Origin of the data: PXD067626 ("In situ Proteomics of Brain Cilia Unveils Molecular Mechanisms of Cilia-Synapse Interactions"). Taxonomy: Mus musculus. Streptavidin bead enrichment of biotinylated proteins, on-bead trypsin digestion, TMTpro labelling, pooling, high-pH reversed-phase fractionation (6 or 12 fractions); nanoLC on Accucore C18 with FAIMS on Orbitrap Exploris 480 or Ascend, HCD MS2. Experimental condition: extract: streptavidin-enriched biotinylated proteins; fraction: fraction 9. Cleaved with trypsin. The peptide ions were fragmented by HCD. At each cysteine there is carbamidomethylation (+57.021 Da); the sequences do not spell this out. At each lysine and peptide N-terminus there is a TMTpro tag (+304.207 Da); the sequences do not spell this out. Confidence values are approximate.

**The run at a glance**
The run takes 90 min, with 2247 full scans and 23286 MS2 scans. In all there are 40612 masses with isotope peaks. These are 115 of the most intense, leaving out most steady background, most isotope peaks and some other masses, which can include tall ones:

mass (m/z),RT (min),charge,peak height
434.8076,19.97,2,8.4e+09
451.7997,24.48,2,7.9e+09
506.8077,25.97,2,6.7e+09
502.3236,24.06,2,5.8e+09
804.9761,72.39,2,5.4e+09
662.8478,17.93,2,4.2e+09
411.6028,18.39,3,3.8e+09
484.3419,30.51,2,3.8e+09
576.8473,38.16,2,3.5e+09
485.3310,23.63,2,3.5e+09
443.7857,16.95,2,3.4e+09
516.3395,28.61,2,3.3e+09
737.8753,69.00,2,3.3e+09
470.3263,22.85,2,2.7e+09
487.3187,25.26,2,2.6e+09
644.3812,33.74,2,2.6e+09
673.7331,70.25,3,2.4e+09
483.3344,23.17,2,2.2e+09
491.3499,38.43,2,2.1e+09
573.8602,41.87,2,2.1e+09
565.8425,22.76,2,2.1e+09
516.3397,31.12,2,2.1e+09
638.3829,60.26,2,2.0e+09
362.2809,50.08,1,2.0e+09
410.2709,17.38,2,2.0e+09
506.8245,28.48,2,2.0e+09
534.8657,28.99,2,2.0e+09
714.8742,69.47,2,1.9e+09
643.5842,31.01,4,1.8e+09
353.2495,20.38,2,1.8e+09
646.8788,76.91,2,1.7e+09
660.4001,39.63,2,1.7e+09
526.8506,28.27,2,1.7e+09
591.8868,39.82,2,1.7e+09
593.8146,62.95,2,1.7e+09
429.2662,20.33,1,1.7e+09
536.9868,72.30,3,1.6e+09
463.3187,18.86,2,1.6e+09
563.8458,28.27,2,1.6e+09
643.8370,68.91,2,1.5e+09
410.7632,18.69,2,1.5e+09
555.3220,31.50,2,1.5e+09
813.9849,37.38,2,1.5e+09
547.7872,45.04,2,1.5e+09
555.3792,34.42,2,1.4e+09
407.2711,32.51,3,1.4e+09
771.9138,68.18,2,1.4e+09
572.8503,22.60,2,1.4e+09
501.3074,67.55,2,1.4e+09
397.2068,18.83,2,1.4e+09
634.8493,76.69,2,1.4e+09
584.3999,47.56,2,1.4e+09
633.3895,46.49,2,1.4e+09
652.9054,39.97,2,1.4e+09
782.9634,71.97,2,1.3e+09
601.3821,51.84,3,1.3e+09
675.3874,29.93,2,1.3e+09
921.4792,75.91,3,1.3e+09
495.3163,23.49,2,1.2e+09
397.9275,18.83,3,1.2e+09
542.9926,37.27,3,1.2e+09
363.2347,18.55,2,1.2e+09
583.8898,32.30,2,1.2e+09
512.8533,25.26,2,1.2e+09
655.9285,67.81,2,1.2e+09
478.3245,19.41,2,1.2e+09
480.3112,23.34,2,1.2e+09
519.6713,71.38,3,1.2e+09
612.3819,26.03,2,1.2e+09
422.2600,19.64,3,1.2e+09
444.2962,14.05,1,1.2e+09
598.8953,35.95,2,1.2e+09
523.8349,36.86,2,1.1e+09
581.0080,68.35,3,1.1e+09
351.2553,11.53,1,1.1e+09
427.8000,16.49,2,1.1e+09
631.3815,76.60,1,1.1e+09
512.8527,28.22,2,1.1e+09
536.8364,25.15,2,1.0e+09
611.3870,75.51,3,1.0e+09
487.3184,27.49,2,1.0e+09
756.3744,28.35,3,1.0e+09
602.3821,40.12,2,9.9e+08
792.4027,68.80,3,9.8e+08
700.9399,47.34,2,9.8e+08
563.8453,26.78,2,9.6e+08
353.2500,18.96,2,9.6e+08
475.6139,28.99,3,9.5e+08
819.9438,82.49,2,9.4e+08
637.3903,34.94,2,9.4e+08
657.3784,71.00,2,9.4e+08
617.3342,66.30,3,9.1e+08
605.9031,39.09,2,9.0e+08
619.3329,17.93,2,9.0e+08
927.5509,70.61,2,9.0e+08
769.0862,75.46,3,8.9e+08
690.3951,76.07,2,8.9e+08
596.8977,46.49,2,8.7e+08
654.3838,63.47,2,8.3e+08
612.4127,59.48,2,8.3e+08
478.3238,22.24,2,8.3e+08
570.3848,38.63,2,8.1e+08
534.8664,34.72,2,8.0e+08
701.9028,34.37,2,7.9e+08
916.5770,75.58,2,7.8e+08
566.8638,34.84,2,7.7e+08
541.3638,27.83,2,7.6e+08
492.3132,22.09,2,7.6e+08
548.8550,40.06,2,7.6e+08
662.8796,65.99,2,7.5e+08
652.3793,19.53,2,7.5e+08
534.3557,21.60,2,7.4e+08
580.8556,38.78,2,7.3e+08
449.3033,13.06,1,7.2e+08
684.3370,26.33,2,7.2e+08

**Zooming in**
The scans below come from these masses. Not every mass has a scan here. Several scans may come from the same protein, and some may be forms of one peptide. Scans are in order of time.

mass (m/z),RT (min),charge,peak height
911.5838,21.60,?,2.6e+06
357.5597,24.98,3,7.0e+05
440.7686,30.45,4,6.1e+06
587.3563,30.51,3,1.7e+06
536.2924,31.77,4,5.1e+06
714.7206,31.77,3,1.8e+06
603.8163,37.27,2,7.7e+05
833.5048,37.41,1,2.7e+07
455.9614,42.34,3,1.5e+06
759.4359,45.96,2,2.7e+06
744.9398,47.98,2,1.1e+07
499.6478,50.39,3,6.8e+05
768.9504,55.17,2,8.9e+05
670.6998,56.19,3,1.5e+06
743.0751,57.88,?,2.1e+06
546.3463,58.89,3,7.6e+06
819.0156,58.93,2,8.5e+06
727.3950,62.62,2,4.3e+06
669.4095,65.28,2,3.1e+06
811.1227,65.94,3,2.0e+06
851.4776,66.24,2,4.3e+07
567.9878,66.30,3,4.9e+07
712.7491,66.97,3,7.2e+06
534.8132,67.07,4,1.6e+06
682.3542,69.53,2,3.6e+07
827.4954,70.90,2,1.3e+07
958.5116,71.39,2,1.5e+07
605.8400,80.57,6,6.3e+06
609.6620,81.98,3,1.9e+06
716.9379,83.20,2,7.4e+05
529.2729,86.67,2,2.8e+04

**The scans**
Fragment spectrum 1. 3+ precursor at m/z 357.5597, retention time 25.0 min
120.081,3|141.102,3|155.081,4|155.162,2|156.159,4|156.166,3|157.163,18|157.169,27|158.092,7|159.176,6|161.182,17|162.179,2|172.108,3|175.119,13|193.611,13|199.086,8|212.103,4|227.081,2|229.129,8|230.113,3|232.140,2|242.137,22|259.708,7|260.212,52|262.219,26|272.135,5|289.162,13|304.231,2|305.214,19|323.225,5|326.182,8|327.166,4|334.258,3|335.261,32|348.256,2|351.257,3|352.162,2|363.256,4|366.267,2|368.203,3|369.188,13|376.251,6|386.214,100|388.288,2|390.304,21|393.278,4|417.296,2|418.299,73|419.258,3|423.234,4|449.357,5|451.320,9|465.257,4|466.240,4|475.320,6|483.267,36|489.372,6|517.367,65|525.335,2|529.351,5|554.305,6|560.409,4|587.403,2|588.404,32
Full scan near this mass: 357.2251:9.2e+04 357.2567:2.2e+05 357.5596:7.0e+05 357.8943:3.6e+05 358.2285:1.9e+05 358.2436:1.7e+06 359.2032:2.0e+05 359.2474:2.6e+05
Match: IVAPPGGR
Match confidence: very strong, 99%
Matched peaks: 175.119 y1 | 232.140 y2 | 289.162 y3 | 386.214 y4 | 193.611 y4++ | 483.267 y5 | 242.137 y5++ | 554.305 y6 | 418.299 b1 | 517.367 b2 | 588.404 b3 | 158.092 y1-NH3 | 272.135 y3-NH3 | 368.203 y4-H2O | 369.188 y4-NH3 | 466.240 y5-NH3 | 390.304 a1 | 489.372 a2 | 560.409 a3 | 155.081 int. PG | 212.103 int. PGG | 305.214 cleaved tag

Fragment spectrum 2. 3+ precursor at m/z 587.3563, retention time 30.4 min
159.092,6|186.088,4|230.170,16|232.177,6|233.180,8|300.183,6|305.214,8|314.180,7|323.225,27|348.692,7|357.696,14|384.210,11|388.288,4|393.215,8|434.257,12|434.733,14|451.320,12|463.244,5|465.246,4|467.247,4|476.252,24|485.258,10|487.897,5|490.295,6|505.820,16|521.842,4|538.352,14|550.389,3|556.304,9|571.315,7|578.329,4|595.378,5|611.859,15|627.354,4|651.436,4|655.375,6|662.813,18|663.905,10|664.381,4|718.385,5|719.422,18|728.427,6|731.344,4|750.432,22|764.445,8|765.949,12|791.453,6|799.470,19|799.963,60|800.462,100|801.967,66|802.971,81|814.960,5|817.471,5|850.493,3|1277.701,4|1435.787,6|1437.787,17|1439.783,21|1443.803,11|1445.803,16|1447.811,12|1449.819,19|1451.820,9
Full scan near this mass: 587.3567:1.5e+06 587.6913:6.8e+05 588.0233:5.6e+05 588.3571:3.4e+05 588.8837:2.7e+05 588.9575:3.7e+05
Match: CLKPDSK
Match confidence: strong, 90%
Matched peaks: 451.320 y1 | 538.352 y2 | 750.432 y4 | 465.246 b1 | 578.329 b2 | 505.820 b3++ | 611.859 b5++ | 655.375 b6++ | 305.214 cleaved tag

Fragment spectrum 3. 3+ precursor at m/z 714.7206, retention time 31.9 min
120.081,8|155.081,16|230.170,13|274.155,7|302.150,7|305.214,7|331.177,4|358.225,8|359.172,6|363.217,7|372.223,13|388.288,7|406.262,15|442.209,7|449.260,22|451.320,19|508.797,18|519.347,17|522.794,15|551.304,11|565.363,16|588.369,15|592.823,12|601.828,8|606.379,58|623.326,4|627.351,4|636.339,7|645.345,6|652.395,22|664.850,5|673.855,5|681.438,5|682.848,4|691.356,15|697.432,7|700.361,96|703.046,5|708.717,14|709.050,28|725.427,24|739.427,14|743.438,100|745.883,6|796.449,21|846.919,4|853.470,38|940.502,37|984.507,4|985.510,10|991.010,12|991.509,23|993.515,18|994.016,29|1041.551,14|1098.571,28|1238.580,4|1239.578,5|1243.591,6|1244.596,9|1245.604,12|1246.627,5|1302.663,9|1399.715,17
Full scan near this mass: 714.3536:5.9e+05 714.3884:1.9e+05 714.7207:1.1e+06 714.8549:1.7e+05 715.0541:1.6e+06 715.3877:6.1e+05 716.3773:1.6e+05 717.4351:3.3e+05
Match: TLSHPGFGTSGGSSNK
Match confidence: very strong, 99%
Matched peaks: 451.320 y1 | 565.363 y2 | 652.395 y3 | 739.427 y4 | 796.449 y5 | 853.470 y6 | 940.502 y7 | 1041.551 y8 | 1098.571 y9 | 623.326 y10++ | 1302.663 y11 | 1399.715 y12 | 700.361 y12++ | 406.262 b1 | 519.347 b2 | 606.379 b3 | 743.438 b4 | 372.223 b4++ | 449.260 b6++ | 522.794 b7++ | 551.304 b8++ | 601.828 b9++ | 645.345 b10++ | 673.855 b11++ | 745.883 b13++ | 691.356 y12-H2O++ | 588.369 b3-H2O | 725.427 b4-H2O | 363.217 b4-H2O++ | 592.823 b9-H2O++ | 636.339 b10-H2O++ | 664.850 b11-H2O++ | 708.717 prec-H2O+++ | 709.050 prec-NH3+++ | 155.081 int. PG | 302.150 int. PGF | 359.172 int. PGFG | 120.081 imm. F | 305.214 cleaved tag

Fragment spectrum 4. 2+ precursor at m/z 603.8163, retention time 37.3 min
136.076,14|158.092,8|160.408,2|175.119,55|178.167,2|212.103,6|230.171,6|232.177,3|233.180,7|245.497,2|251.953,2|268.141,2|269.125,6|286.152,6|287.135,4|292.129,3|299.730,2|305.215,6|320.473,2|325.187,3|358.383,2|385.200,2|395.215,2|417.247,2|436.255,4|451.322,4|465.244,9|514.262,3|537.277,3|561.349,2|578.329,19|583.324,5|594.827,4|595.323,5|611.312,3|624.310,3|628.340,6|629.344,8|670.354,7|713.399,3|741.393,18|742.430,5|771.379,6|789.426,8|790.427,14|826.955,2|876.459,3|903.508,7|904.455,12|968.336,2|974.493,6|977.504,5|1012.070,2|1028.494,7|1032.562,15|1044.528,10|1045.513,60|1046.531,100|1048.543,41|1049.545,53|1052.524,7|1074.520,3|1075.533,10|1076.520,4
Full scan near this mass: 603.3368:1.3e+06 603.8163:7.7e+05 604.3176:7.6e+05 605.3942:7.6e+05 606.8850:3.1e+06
Match: MFSAYQR
Match confidence: very strong, 98%
Matched peaks: 175.119 y1 | 537.277 y4 | 624.310 y5 | 771.379 y6 | 436.255 b1 | 583.324 b2 | 670.354 b3 | 741.393 b4 | 904.455 b5 | 158.092 y1-NH3 | 286.152 y2-NH3 | 713.399 a4 | 876.459 a5 | 136.076 imm. Y | 305.215 cleaved tag

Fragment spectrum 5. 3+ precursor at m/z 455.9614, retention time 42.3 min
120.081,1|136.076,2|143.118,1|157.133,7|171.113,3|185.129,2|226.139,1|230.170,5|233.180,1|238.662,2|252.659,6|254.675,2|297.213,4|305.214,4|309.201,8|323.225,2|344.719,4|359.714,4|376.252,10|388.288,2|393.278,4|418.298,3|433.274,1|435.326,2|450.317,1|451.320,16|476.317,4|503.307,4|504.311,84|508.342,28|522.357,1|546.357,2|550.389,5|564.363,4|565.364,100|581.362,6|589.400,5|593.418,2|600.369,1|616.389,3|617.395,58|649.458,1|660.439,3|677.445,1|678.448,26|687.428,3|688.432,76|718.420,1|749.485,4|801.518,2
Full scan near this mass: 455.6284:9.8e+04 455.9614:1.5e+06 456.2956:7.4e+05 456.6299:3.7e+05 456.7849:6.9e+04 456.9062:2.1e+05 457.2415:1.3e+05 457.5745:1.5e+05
Match: AQIAIGGK
Match confidence: very strong, 99%
Matched peaks: 451.320 y1 | 508.342 y2 | 254.675 y2++ | 565.364 y3 | 678.448 y4 | 749.485 y5 | 376.252 b1 | 504.311 b2 | 617.395 b3 | 688.432 b4 | 801.518 b5 | 660.439 y4-H2O | 600.369 b3-NH3 | 476.317 a2 | 589.400 a3 | 143.118 int. IG-CO | 157.133 int. IA-CO | 171.113 int. IG | 185.129 int. IA | 305.214 cleaved tag

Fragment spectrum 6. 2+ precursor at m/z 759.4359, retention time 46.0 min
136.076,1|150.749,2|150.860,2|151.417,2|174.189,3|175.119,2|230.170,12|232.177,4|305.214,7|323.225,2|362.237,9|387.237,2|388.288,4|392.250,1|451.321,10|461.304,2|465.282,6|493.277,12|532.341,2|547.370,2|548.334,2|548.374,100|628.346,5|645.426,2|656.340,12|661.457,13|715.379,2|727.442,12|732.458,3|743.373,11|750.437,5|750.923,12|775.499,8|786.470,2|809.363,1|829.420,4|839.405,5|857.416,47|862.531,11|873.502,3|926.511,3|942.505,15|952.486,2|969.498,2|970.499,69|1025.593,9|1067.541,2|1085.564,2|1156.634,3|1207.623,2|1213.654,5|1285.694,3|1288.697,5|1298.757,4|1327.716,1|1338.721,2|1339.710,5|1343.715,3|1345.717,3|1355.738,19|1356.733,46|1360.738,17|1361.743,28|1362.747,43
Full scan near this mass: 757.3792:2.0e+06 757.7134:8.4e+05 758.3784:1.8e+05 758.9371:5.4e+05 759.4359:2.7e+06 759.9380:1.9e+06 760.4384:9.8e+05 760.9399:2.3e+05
Match: GMYSNLPK
Match confidence: very strong, 99%
Matched peaks: 451.321 y1 | 548.374 y2 | 661.457 y3 | 775.499 y4 | 862.531 y5 | 1025.593 y6 | 1156.634 y7 | 362.237 b1 | 493.277 b2 | 656.340 b3 | 743.373 b4 | 857.416 b5 | 970.499 b6 | 839.405 b5-H2O | 952.486 b6-H2O | 465.282 a2 | 628.346 a3 | 715.379 a4 | 829.420 a5 | 942.505 a6 | 750.437 prec-H2O++ | 750.923 prec-NH3++ | 136.076 imm. Y | 305.214 cleaved tag

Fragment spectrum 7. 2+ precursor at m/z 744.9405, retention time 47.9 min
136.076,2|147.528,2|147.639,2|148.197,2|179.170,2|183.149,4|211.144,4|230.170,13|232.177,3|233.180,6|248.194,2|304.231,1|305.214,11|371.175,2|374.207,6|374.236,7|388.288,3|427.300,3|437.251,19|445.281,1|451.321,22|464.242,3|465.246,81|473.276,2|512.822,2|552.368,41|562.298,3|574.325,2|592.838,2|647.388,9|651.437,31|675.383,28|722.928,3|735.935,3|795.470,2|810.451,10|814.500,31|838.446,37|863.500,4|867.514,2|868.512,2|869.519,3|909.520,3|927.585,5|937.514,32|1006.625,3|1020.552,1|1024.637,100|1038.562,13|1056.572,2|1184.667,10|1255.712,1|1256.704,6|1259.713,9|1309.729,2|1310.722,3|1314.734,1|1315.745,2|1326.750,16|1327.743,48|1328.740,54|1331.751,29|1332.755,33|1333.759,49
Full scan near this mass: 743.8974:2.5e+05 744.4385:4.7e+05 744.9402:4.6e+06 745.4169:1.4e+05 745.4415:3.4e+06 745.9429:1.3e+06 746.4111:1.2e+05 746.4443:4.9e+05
Match: CPLYVTK
Match confidence: very strong, 99%
Matched peaks: 451.321 y1 | 552.368 y2 | 651.437 y3 | 814.500 y4 | 927.585 y5 | 1024.637 y6 | 512.822 y6++ | 465.246 b1 | 562.298 b2 | 675.383 b3 | 838.446 b4 | 937.514 b5 | 1038.562 b6 | 1006.625 y6-H2O | 1020.552 b6-H2O | 437.251 a1 | 647.388 a3 | 810.451 a4 | 909.520 a5 | 735.935 prec-H2O++ | 183.149 int. PL-CO | 211.144 int. PL | 374.207 int. PLY | 473.276 int. PLYV | 574.325 int. PLYVT | 136.076 imm. Y | 305.214 cleaved tag

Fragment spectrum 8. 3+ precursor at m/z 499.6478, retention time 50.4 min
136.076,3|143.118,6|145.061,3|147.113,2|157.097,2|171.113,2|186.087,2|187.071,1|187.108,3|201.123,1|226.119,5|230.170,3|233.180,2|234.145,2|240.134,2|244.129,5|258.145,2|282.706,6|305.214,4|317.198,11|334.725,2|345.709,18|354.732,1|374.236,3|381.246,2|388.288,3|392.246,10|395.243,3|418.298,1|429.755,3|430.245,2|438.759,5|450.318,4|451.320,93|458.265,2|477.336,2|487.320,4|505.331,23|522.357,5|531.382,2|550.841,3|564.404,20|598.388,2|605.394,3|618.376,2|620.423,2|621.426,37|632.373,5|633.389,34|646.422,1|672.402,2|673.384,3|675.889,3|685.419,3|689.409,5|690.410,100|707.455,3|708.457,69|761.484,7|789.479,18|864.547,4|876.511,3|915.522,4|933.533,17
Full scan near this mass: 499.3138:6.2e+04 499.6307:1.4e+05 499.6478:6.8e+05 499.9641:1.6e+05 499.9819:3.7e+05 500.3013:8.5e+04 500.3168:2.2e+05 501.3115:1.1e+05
Match: SLQGVSGLK
Match confidence: very strong, 99%
Matched peaks: 451.320 y1 | 564.404 y2 | 282.706 y2++ | 621.426 y3 | 708.457 y4 | 354.732 y4++ | 864.547 y6 | 392.246 b1 | 505.331 b2 | 633.389 b3 | 690.410 b4 | 789.479 b5 | 876.511 b6 | 933.533 b7 | 487.320 b2-H2O | 672.402 b4-H2O | 673.384 b4-NH3 | 915.522 b7-H2O | 477.336 a2 | 605.394 a3 | 761.484 a5 | 143.118 int. GL-CO | 145.061 int. SG | 157.097 int. GV | 171.113 int. GL | 186.087 int. QG | 187.108 int. VS | 226.119 int. GVS-H2O | 240.134 int. SGL-H2O | 244.129 int. GVS | 258.145 int. SGL | 305.214 cleaved tag

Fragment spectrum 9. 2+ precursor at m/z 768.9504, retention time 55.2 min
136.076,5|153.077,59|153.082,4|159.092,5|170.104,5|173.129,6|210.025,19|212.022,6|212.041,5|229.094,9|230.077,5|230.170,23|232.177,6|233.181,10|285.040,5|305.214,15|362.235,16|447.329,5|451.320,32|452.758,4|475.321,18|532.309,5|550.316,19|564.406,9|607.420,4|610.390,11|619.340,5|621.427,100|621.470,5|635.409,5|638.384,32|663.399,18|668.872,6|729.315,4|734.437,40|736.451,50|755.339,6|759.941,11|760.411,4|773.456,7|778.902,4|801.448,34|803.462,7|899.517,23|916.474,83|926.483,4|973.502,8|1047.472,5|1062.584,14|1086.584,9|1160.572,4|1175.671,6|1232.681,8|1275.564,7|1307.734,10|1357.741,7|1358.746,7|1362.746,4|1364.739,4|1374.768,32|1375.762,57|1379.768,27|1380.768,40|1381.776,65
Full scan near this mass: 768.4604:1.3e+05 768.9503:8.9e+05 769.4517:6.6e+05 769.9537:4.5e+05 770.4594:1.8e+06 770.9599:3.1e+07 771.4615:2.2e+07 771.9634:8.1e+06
Match: GLYYDGLK
Match confidence: very strong, 99%
Matched peaks: 451.320 y1 | 564.406 y2 | 621.427 y3 | 736.451 y4 | 899.517 y5 | 1062.584 y6 | 1175.671 y7 | 362.235 b1 | 475.321 b2 | 638.384 b3 | 801.448 b4 | 916.474 b5 | 973.502 b6 | 1086.584 b7 | 447.329 a2 | 610.390 a3 | 773.456 a4 | 759.941 prec-H2O++ | 136.076 imm. Y | 305.214 cleaved tag

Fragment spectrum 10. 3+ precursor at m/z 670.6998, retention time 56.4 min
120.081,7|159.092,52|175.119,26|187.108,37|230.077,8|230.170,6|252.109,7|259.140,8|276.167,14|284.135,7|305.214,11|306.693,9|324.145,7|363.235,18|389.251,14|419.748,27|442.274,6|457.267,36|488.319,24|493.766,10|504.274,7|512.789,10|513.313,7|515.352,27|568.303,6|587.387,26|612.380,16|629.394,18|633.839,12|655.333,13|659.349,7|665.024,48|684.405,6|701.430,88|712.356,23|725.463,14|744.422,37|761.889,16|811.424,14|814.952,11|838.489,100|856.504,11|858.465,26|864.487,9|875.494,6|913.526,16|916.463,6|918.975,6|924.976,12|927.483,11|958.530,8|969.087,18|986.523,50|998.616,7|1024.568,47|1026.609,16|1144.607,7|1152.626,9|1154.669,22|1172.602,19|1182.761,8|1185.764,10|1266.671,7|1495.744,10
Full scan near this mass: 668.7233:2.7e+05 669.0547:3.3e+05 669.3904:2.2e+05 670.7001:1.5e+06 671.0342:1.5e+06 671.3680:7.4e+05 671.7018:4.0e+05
Match: PLNDNQWHNVVITR
Match confidence: very strong, 99%
Matched peaks: 175.119 y1 | 276.167 y2 | 389.251 y3 | 488.319 y4 | 587.387 y5 | 701.430 y6 | 838.489 y7 | 419.748 y7++ | 1024.568 y8 | 512.789 y8++ | 1152.626 y9 | 1266.671 y10 | 633.839 y10++ | 1495.744 y12 | 515.352 b2 | 629.394 b3 | 744.422 b4 | 858.465 b5 | 986.523 b6 | 1172.602 b7 | 655.333 b8++ | 712.356 b9++ | 761.889 b10++ | 811.424 b11++ | 259.140 y2-NH3 | 684.405 y6-NH3 | 504.274 y8-NH3++ | 568.303 y9-NH3++ | 958.530 a6 | 1144.607 a7 | 665.024 prec-NH3+++ | 230.077 int. ND | 252.109 int. HN | 324.145 int. WH | 159.092 imm. W | 305.214 cleaved tag

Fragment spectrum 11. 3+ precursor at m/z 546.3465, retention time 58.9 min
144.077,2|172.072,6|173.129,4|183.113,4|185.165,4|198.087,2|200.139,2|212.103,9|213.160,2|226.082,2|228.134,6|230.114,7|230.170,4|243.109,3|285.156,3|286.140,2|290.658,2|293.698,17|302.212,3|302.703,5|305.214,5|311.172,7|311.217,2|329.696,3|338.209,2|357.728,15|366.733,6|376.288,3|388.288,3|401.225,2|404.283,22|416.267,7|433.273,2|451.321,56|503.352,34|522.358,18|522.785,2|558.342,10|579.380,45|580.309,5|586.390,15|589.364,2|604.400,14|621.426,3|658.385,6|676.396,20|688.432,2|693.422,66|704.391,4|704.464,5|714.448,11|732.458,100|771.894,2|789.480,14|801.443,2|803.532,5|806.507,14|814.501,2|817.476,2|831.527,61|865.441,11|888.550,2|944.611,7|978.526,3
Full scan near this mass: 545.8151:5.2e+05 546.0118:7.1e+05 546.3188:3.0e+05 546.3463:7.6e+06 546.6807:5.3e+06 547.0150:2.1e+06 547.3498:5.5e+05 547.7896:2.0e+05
Match: VVTQVINGAK
Match confidence: very strong, 99%
Matched peaks: 451.321 y1 | 522.358 y2 | 579.380 y3 | 693.422 y4 | 806.507 y5 | 404.283 b1 | 503.352 b2 | 604.400 b3 | 732.458 b4 | 831.527 b5 | 944.611 b6 | 676.396 y4-NH3 | 789.480 y5-NH3 | 888.550 y6-NH3 | 586.390 b3-H2O | 714.448 b4-H2O | 814.501 b5-NH3 | 376.288 a1 | 704.464 a4 | 803.532 a5 | 144.077 int. NG-CO | 172.072 int. NG | 185.165 int. VI-CO | 200.139 int. QV-CO | 212.103 int. TQ-H2O | 213.160 int. VI | 228.134 int. QV | 230.114 int. TQ | 243.109 int. NGA | 285.156 int. ING | 305.214 cleaved tag

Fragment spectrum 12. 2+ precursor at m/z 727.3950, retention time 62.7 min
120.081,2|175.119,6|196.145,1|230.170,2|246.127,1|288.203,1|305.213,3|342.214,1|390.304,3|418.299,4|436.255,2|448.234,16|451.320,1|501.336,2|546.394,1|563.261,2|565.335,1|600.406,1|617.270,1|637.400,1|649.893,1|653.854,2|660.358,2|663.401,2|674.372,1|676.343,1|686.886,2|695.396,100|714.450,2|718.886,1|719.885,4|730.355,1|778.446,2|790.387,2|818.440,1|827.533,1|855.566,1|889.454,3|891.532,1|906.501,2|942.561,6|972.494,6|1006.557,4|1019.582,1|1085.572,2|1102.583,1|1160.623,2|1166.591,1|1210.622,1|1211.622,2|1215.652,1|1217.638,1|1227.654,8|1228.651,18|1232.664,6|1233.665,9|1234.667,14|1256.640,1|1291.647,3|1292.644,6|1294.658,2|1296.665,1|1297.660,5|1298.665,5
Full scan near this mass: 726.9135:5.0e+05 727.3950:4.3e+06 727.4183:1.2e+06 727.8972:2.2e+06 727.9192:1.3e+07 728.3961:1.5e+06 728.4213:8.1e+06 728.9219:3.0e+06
Match: LM[+15.9949]VNLDCIR
Match confidence: very strong, 99%
Matched peaks: 175.119 y1 | 288.203 y2 | 448.234 y3 | 563.261 y4 | 676.343 y5 | 790.387 y6 | 889.454 y7 | 418.299 b1 | 565.335 b2 | 778.446 b4 | 891.532 b5 | 1006.557 b6 | 1166.591 b7 | 972.494 y8-CH4SO | 501.336 b2-CH4SO | 600.406 b3-CH4SO | 714.450 b4-CH4SO | 827.533 b5-CH4SO | 942.561 b6-CH4SO | 1102.583 b7-CH4SO | 390.304 a1 | 695.396 prec-CH4SO++ | 718.886 prec-NH3++ | 305.213 cleaved tag

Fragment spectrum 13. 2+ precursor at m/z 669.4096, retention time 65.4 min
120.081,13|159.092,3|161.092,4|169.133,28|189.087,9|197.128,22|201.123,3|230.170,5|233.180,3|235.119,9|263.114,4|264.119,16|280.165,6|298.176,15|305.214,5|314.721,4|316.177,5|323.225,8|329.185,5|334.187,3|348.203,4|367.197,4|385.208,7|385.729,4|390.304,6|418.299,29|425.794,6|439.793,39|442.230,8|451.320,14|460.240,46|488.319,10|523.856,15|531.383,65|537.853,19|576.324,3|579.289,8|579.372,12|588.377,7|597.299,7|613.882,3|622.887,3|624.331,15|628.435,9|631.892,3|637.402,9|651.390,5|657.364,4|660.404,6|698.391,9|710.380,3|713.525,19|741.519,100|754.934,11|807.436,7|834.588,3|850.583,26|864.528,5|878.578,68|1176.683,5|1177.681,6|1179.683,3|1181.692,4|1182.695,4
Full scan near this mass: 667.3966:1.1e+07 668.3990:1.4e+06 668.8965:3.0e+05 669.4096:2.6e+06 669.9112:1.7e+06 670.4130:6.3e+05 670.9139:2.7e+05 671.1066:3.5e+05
Match: LLPIHPVTSG
Match confidence: very strong, 99%
Matched peaks: 264.119 y3 | 460.240 y5 | 597.299 y6 | 710.380 y7 | 807.436 y8 | 418.299 b1 | 531.383 b2 | 628.435 b3 | 741.519 b4 | 878.578 b5 | 439.793 b5++ | 488.319 b6++ | 537.853 b7++ | 588.377 b8++ | 631.892 b9++ | 442.230 y5-H2O | 579.289 y6-H2O | 579.372 b8-H2O++ | 622.887 b9-H2O++ | 390.304 a1 | 713.525 a4 | 850.583 a5 | 660.404 prec-H2O++ | 161.092 int. TS-CO | 169.133 int. PV-CO | 189.087 int. TS | 197.128 int. PV | 201.123 int. VT | 235.119 int. HP | 280.165 int. PVT-H2O | 298.176 int. PVT | 334.187 int. HPV | 348.203 int. PIH | 385.208 int. PVTS | 305.214 cleaved tag

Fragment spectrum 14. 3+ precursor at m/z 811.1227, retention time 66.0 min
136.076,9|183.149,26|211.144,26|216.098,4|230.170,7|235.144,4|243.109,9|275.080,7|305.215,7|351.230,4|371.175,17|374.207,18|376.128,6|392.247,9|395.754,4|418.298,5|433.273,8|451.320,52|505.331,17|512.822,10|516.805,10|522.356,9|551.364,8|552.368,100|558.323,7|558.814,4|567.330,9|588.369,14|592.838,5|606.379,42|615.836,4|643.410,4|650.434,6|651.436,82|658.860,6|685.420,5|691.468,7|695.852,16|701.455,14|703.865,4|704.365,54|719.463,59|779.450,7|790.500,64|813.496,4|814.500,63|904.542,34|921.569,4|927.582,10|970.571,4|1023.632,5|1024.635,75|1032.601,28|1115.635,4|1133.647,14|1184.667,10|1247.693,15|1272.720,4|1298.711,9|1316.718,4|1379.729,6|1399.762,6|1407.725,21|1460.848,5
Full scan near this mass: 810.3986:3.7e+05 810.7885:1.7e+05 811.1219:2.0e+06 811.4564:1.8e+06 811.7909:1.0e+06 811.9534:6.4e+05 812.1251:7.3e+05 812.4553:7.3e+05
Against scan 7, the neutral mass is about 942.48 Da heavier. Shared peaks include scan 7's y1, y2, y3, y4, y5, y6 and y6++. Moved by the same mass: that scan's b1 to 1407.725 (b10 here).
Match: SITIANQTNCPLYVTK
Match confidence: very strong, 99%
Matched peaks: 451.320 y1 | 552.368 y2 | 651.436 y3 | 814.500 y4 | 927.582 y5 | 1024.635 y6 | 512.822 y6++ | 1184.667 y7 | 592.838 y7++ | 1298.711 y8 | 1399.762 y9 | 392.247 b1 | 505.331 b2 | 606.379 b3 | 719.463 b4 | 790.500 b5 | 904.542 b6 | 1032.601 b7 | 1133.647 b8 | 1247.693 b9 | 1407.725 b10 | 588.369 b3-H2O | 701.455 b4-H2O | 1115.635 b8-H2O | 691.468 a4 | 1379.729 a10 | 183.149 int. PL-CO | 211.144 int. PL | 216.098 int. TN | 243.109 int. NQ | 275.080 int. NC | 371.175 int. CPL | 374.207 int. PLY | 376.128 int. TNC | 136.076 imm. Y | 305.215 cleaved tag

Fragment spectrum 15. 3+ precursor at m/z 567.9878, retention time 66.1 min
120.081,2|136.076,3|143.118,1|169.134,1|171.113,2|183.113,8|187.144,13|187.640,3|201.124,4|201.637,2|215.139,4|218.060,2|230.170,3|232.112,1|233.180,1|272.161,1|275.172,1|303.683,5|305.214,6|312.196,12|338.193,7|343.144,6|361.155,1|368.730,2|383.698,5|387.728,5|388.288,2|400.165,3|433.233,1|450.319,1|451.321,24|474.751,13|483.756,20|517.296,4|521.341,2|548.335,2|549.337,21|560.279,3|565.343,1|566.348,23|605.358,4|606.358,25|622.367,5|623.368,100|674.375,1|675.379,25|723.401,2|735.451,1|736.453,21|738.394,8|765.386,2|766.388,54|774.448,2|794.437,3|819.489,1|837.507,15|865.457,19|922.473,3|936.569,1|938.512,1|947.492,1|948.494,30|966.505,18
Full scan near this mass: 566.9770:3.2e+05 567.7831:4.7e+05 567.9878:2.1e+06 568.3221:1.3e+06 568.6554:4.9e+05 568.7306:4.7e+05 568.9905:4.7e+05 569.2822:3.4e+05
Match: PFGCVTLGDK
Match confidence: very strong, 99%
Matched peaks: 451.321 y1 | 566.348 y2 | 623.368 y3 | 736.453 y4 | 368.730 y4++ | 837.507 y5 | 936.569 y6 | 549.337 b2 | 606.358 b3 | 766.388 b4 | 865.457 b5 | 966.505 b6 | 548.335 y2-H2O | 605.358 y3-H2O | 819.489 y5-H2O | 948.494 b6-H2O | 521.341 a2 | 738.394 a4 | 938.512 a6 | 143.118 int. LG-CO | 171.113 int. LG | 183.113 int. VT-H2O | 187.144 int. TL-CO | 201.124 int. VT | 215.139 int. TL | 218.060 int. GC | 272.161 int. TLG | 343.144 int. CVT-H2O | 361.155 int. CVT | 120.081 imm. F | 305.214 cleaved tag

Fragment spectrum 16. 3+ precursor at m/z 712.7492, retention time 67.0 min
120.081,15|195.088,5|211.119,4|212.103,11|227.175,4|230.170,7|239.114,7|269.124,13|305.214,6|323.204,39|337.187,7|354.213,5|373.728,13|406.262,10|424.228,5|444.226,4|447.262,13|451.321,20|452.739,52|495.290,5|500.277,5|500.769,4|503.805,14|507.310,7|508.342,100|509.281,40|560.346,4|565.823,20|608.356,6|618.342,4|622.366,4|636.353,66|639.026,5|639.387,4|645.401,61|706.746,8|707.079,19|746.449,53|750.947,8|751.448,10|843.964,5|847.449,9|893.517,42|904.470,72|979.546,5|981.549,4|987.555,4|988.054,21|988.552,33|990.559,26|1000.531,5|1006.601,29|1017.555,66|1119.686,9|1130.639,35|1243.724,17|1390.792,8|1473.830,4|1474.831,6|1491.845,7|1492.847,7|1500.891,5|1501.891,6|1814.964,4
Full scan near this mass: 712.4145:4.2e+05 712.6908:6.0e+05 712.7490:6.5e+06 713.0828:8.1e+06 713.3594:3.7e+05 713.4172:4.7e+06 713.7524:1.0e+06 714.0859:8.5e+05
Match: TTEPNGLILFTHGK
Match confidence: very strong, 99%
Matched peaks: 451.321 y1 | 508.342 y2 | 645.401 y3 | 323.204 y3++ | 746.449 y4 | 373.728 y4++ | 893.517 y5 | 447.262 y5++ | 1006.601 y6 | 503.805 y6++ | 1119.686 y7 | 560.346 y7++ | 1500.891 y11 | 750.947 y11++ | 406.262 b1 | 507.310 b2 | 636.353 b3 | 847.449 b5 | 904.470 b6 | 1017.555 b7 | 1130.639 b8 | 1243.724 b9 | 1390.792 b10 | 1491.845 b11 | 495.290 y6-NH3++ | 618.342 b3-H2O | 1000.531 b7-NH3 | 1473.830 b11-H2O | 608.356 a3 | 706.746 prec-H2O+++ | 707.079 prec-NH3+++ | 195.088 int. HG | 211.119 int. TH-CO | 212.103 int. PN | 227.175 int. LI | 239.114 int. TH | 269.124 int. PNG | 120.081 imm. F | 305.214 cleaved tag | 751.448 y11++ isotope | 1474.831 b11-H2O isotope | 1492.847 b11 isotope | 1501.891 y11 isotope

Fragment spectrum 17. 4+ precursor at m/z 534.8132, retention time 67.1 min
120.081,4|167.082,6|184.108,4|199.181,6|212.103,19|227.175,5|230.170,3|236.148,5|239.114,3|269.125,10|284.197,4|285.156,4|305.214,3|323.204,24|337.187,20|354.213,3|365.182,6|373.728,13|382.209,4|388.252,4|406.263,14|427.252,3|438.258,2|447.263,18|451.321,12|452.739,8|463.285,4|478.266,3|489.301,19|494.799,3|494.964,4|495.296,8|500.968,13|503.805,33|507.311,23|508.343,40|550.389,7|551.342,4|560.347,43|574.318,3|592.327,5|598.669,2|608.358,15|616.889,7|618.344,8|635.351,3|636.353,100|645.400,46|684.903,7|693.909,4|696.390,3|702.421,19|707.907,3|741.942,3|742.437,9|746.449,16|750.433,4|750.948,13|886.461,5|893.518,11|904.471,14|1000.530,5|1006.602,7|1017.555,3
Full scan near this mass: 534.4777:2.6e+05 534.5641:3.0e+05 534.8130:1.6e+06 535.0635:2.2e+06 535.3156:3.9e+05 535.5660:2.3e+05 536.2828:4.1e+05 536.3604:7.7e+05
Same neutral mass as scan 16, in a different charge state and at about the same time. Recurring here: scan 16's y4, y4++, y5, y5++, y6, y6++, y7++ and y11++.
Match: TTEPNGLILFTHGK
Match confidence: very strong, 99%
Matched peaks: 451.321 y1 | 508.343 y2 | 645.400 y3 | 323.204 y3++ | 746.449 y4 | 373.728 y4++ | 893.518 y5 | 447.263 y5++ | 1006.602 y6 | 503.805 y6++ | 560.347 y7++ | 616.889 y8++ | 702.421 y10++ | 750.948 y11++ | 500.968 y11+++ | 406.263 b1 | 507.311 b2 | 636.353 b3 | 904.471 b6 | 1017.555 b7 | 438.258 y5-H2O++ | 494.799 y6-H2O++ | 495.296 y6-NH3++ | 551.342 y7-H2O++ | 693.909 y10-NH3++ | 741.942 y11-H2O++ | 742.437 y11-NH3++ | 489.301 b2-H2O | 618.344 b3-H2O | 886.461 b6-H2O | 1000.530 b7-NH3 | 608.358 a3 | 184.108 int. PN-CO | 199.181 int. LI-CO | 212.103 int. PN | 227.175 int. LI | 239.114 int. TH | 269.125 int. PNG | 284.197 int. GLI | 285.156 int. NGL | 382.209 int. PNGL | 120.081 imm. F | 305.214 cleaved tag

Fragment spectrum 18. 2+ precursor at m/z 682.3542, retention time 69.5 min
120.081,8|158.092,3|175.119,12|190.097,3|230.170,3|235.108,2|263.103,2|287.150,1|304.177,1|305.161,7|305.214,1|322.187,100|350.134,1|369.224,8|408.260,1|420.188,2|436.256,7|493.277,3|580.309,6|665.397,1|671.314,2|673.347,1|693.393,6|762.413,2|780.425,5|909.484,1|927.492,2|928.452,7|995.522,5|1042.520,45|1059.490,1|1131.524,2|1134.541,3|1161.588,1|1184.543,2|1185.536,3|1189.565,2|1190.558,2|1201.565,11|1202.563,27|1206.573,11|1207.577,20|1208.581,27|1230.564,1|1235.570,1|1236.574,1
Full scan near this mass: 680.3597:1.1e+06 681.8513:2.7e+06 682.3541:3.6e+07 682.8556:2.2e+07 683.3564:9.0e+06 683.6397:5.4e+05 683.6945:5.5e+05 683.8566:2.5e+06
Match: MGSISFDFR
Match confidence: very strong, 99%
Matched peaks: 175.119 y1 | 322.187 y2 | 671.314 y5 | 928.452 y8 | 436.256 b1 | 493.277 b2 | 580.309 b3 | 693.393 b4 | 780.425 b5 | 927.492 b6 | 1042.520 b7 | 158.092 y1-NH3 | 304.177 y2-H2O | 305.161 y2-NH3 | 420.188 y3-NH3 | 762.413 b5-H2O | 909.484 b6-H2O | 408.260 a1 | 665.397 a4 | 673.347 prec-H2O++ | 235.108 int. SF | 263.103 int. FD | 350.134 int. SFD | 120.081 imm. F | 305.214 cleaved tag

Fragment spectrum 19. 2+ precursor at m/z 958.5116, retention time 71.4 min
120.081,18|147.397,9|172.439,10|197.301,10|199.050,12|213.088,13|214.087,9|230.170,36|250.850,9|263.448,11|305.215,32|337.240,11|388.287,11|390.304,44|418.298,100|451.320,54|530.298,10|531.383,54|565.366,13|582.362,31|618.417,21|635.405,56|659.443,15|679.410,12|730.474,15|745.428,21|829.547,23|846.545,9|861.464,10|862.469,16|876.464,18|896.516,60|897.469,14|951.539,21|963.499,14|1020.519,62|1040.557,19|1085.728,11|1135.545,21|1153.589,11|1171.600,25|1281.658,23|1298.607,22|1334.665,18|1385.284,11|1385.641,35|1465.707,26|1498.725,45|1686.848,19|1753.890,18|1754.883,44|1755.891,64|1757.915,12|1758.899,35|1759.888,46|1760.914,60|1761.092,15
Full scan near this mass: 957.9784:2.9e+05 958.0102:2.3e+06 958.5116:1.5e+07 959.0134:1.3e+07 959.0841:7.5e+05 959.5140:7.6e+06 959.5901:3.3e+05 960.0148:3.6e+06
Match: ILSYDGSMYMK
Match confidence: very strong, 99%
Matched peaks: 451.320 y1 | 582.362 y2 | 745.428 y3 | 876.464 y4 | 963.499 y5 | 1020.519 y6 | 1135.545 y7 | 1298.607 y8 | 1385.641 y9 | 1498.725 y10 | 418.298 b1 | 531.383 b2 | 618.417 b3 | 1040.557 b7 | 1171.600 b8 | 1334.665 b9 | 1465.707 b10 | 1153.589 b8-H2O | 390.304 a1 | 305.215 cleaved tag

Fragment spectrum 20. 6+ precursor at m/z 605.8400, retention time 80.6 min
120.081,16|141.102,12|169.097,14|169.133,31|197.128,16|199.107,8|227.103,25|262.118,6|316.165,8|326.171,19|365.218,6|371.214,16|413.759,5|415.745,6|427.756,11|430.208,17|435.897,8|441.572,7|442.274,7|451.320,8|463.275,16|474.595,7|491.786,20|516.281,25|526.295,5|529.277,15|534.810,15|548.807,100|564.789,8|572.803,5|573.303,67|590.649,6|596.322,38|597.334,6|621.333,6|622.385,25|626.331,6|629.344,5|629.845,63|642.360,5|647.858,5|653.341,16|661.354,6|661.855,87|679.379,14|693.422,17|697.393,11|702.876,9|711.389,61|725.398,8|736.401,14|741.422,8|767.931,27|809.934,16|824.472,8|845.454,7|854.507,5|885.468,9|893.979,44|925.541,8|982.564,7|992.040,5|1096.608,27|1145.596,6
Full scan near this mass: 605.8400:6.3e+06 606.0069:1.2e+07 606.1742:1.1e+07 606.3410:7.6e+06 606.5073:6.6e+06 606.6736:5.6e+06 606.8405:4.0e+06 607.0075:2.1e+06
Match: HIADLAGNPEVILPVPAFNVINGGSHAGNK
Match confidence: very strong, 99%
Matched peaks: 451.320 y1 | 622.385 y3 | 693.422 y4 | 415.745 y5++ | 516.281 y8++ | 1145.596 y9 | 573.303 y9++ | 629.845 y10++ | 679.379 y11++ | 736.401 y12++ | 809.934 y13++ | 845.454 y14++ | 893.979 y15++ | 596.322 y15+++ | 629.344 y16+++ | 992.040 y17++ | 442.274 b1 | 741.422 b4 | 371.214 b4++ | 854.507 b5 | 427.756 b5++ | 925.541 b6 | 463.275 b6++ | 982.564 b7 | 491.786 b7++ | 1096.608 b8 | 548.807 b8++ | 597.334 b9++ | 661.855 b10++ | 711.389 b11++ | 767.931 b12++ | 824.472 b13++ | 564.789 y9-NH3++ | 621.333 y10-NH3++ | 885.468 y15-NH3++ | 653.341 b10-NH3++ | 702.876 b11-NH3++ | 141.102 int. PA-CO | 169.097 int. PA | 169.133 int. PV-CO | 197.128 int. PV | 199.107 int. PE-CO | 227.103 int. PE | 262.118 int. FN | 316.165 int. PAF | 326.171 int. PEV | 365.218 int. PVPA | 430.208 int. PAFN | 529.277 int. PAFNV | 626.331 int. PVPAFN | 642.360 int. PAFNVI | 120.081 imm. F

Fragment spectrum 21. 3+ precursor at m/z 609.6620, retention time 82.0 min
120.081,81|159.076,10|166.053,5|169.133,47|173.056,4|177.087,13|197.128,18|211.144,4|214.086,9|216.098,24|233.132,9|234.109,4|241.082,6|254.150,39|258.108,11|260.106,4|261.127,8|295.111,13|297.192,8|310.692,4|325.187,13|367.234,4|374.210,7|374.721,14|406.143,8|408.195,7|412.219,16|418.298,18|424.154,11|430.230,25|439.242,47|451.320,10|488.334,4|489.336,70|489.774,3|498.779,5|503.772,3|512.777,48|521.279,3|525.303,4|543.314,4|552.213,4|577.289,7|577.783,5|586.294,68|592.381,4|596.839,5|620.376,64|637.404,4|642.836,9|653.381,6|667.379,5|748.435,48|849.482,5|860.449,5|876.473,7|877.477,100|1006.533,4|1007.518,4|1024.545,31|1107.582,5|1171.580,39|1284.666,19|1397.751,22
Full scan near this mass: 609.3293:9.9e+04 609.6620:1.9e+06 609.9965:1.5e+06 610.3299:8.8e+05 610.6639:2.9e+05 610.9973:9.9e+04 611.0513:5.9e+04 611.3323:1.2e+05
Match: LAMQEFM[+15.9949]ILPVGAS
Match confidence: very strong, 99%
Matched peaks: 177.087 y2 | 234.109 y3 | 430.230 y5 | 543.314 y6 | 418.298 b1 | 489.336 b2 | 620.376 b3 | 748.435 b4 | 877.477 b5 | 1024.545 b6 | 1171.580 b7 | 1284.666 b8 | 1397.751 b9 | 159.076 y2-H2O | 216.098 y3-H2O | 412.219 y5-H2O | 525.303 y6-H2O | 860.449 b5-NH3 | 1006.533 b6-H2O | 1007.518 b6-NH3 | 1107.582 b7-CH4SO | 592.381 a3 | 849.482 a5 | 169.133 int. PV-CO | 197.128 int. PV | 211.144 int. LP | 233.132 int. M[+15.9949]I-CO | 254.150 int. PVG | 258.108 int. QE | 260.106 int. MQ | 261.127 int. M[+15.9949]I | 295.111 int. FM[+15.9949] | 325.187 int. PVGA | 367.234 int. LPVG | 374.210 int. M[+15.9949]IL | 406.143 int. EFM[+15.9949]-H2O | 408.195 int. FM[+15.9949]I | 424.154 int. EFM[+15.9949] | 521.279 int. FM[+15.9949]IL | 552.213 int. QEFM[+15.9949] | 120.081 imm. F

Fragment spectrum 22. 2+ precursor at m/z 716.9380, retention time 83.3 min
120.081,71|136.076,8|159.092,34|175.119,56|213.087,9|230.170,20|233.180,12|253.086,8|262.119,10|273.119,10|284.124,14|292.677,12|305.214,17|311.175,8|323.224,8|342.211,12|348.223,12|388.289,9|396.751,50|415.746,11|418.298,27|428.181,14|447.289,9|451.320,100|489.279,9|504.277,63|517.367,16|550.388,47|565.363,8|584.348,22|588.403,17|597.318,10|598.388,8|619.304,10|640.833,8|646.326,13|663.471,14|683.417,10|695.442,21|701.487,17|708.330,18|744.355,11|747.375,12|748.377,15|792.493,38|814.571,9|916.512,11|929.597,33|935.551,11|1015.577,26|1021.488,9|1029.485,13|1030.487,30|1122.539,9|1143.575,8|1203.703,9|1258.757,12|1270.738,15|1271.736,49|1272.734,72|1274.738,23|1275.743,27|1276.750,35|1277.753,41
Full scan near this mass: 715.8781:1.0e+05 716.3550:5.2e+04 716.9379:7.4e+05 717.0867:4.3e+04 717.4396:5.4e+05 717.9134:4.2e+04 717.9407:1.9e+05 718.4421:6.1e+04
Match: LVALLDTLDR
Match confidence: very strong, 99%
Matched peaks: 175.119 y1 | 504.277 y4 | 619.304 y5 | 916.512 y8 | 1015.577 y9 | 418.298 b1 | 517.367 b2 | 588.403 b3 | 701.487 b4 | 814.571 b5 | 929.597 b6 | 1258.757 b9 | 273.119 y2-NH3 | 305.214 cleaved tag

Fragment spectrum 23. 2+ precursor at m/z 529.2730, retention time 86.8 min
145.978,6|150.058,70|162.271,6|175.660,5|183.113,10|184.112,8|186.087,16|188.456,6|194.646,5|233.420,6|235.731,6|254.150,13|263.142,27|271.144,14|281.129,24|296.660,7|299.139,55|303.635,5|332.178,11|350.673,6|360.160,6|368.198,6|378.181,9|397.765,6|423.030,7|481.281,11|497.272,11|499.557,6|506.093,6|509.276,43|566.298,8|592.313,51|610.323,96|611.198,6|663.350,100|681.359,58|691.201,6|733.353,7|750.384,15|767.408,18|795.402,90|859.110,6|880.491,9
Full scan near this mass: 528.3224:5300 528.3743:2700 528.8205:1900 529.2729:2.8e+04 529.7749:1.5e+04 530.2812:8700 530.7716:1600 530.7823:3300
Match: no confident match

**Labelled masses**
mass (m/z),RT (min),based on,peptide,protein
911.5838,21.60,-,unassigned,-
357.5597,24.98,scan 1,IVAPPGGR,Dpysl2 (or a close relative)
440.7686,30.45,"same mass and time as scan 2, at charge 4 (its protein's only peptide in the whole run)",CLKPDSK,Astn2 (rests on one peptide)
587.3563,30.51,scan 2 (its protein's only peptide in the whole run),CLKPDSK,Astn2 (rests on one peptide)
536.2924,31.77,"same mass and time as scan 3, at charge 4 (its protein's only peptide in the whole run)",TLSHPGFGTSGGSSNK,Brd2 (rests on one peptide)
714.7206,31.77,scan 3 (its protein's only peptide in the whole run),TLSHPGFGTSGGSSNK,Brd2 (rests on one peptide)
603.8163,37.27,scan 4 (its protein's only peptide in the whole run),MFSAYQR,Daam2 (rests on one peptide)
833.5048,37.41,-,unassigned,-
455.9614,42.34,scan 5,AQIAIGGK,Nrxn3
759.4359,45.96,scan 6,GMYSNLPK,Nrxn3
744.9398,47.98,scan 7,CPLYVTK,Dpysl2 (or a close relative)
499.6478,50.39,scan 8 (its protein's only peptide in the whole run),SLQGVSGLK,Sptlc1 (rests on one peptide)
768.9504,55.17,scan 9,GLYYDGLK,Nrxn3
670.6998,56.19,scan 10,PLNDNQWHNVVITR,Nrxn3
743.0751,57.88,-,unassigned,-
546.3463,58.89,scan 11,VVTQVINGAK,Nrxn3
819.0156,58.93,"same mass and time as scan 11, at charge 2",VVTQVINGAK,Nrxn3
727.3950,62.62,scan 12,LM[+15.9949]VNLDCIR,Nrxn3
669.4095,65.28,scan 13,LLPIHPVTSG,Ptpa
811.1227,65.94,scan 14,SITIANQTNCPLYVTK,Dpysl2
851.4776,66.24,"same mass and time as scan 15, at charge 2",PFGCVTLGDK,Camkv
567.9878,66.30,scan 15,PFGCVTLGDK,Camkv
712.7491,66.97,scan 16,TTEPNGLILFTHGK,Nrxn3
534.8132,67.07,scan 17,TTEPNGLILFTHGK,Nrxn3
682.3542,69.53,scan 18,MGSISFDFR,Nrxn3
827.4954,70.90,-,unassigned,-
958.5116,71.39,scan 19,ILSYDGSMYMK,Nrxn3
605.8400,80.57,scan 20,HIADLAGNPEVILPVPAFNVINGGSHAGNK,Eno1
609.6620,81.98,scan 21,LAMQEFM[+15.9949]ILPVGAS,Eno1 (or a close relative)
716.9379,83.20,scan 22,LVALLDTLDR,Ptpa
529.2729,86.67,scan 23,unassigned,-

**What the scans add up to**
- Scans 1, 7 and 14: 3 peptides of Dihydropyrimidinase-related protein 2 (Dpysl2, O08553). These scans cover residues 239-254 and 558-565 of its 572 residues. 2 of the peptides could also come from a close relative.
- Scans 5, 6, 9, 10, 11, 12, 16, 17, 18 and 19: 9 peptides of Neurexin-3 (Nrxn3, Q6P9K9). These scans cover residues 468-490, 685-695, 745-753, 948-961, 975-984, 1000-1007, 1246-1253 and 1265-1272 of its 1571 residues.
- Scans 13 and 22: 2 peptides of Serine/threonine-protein phosphatase 2A activator (Ptpa, P58389). These scans cover residues 77-86 and 314-323 of its 323 residues.
- Scans 20 and 21: 2 peptides of Alpha-enolase (Eno1, P17182). These scans cover residues 133-176 of its 434 residues. 1 of the peptides could also come from a close relative.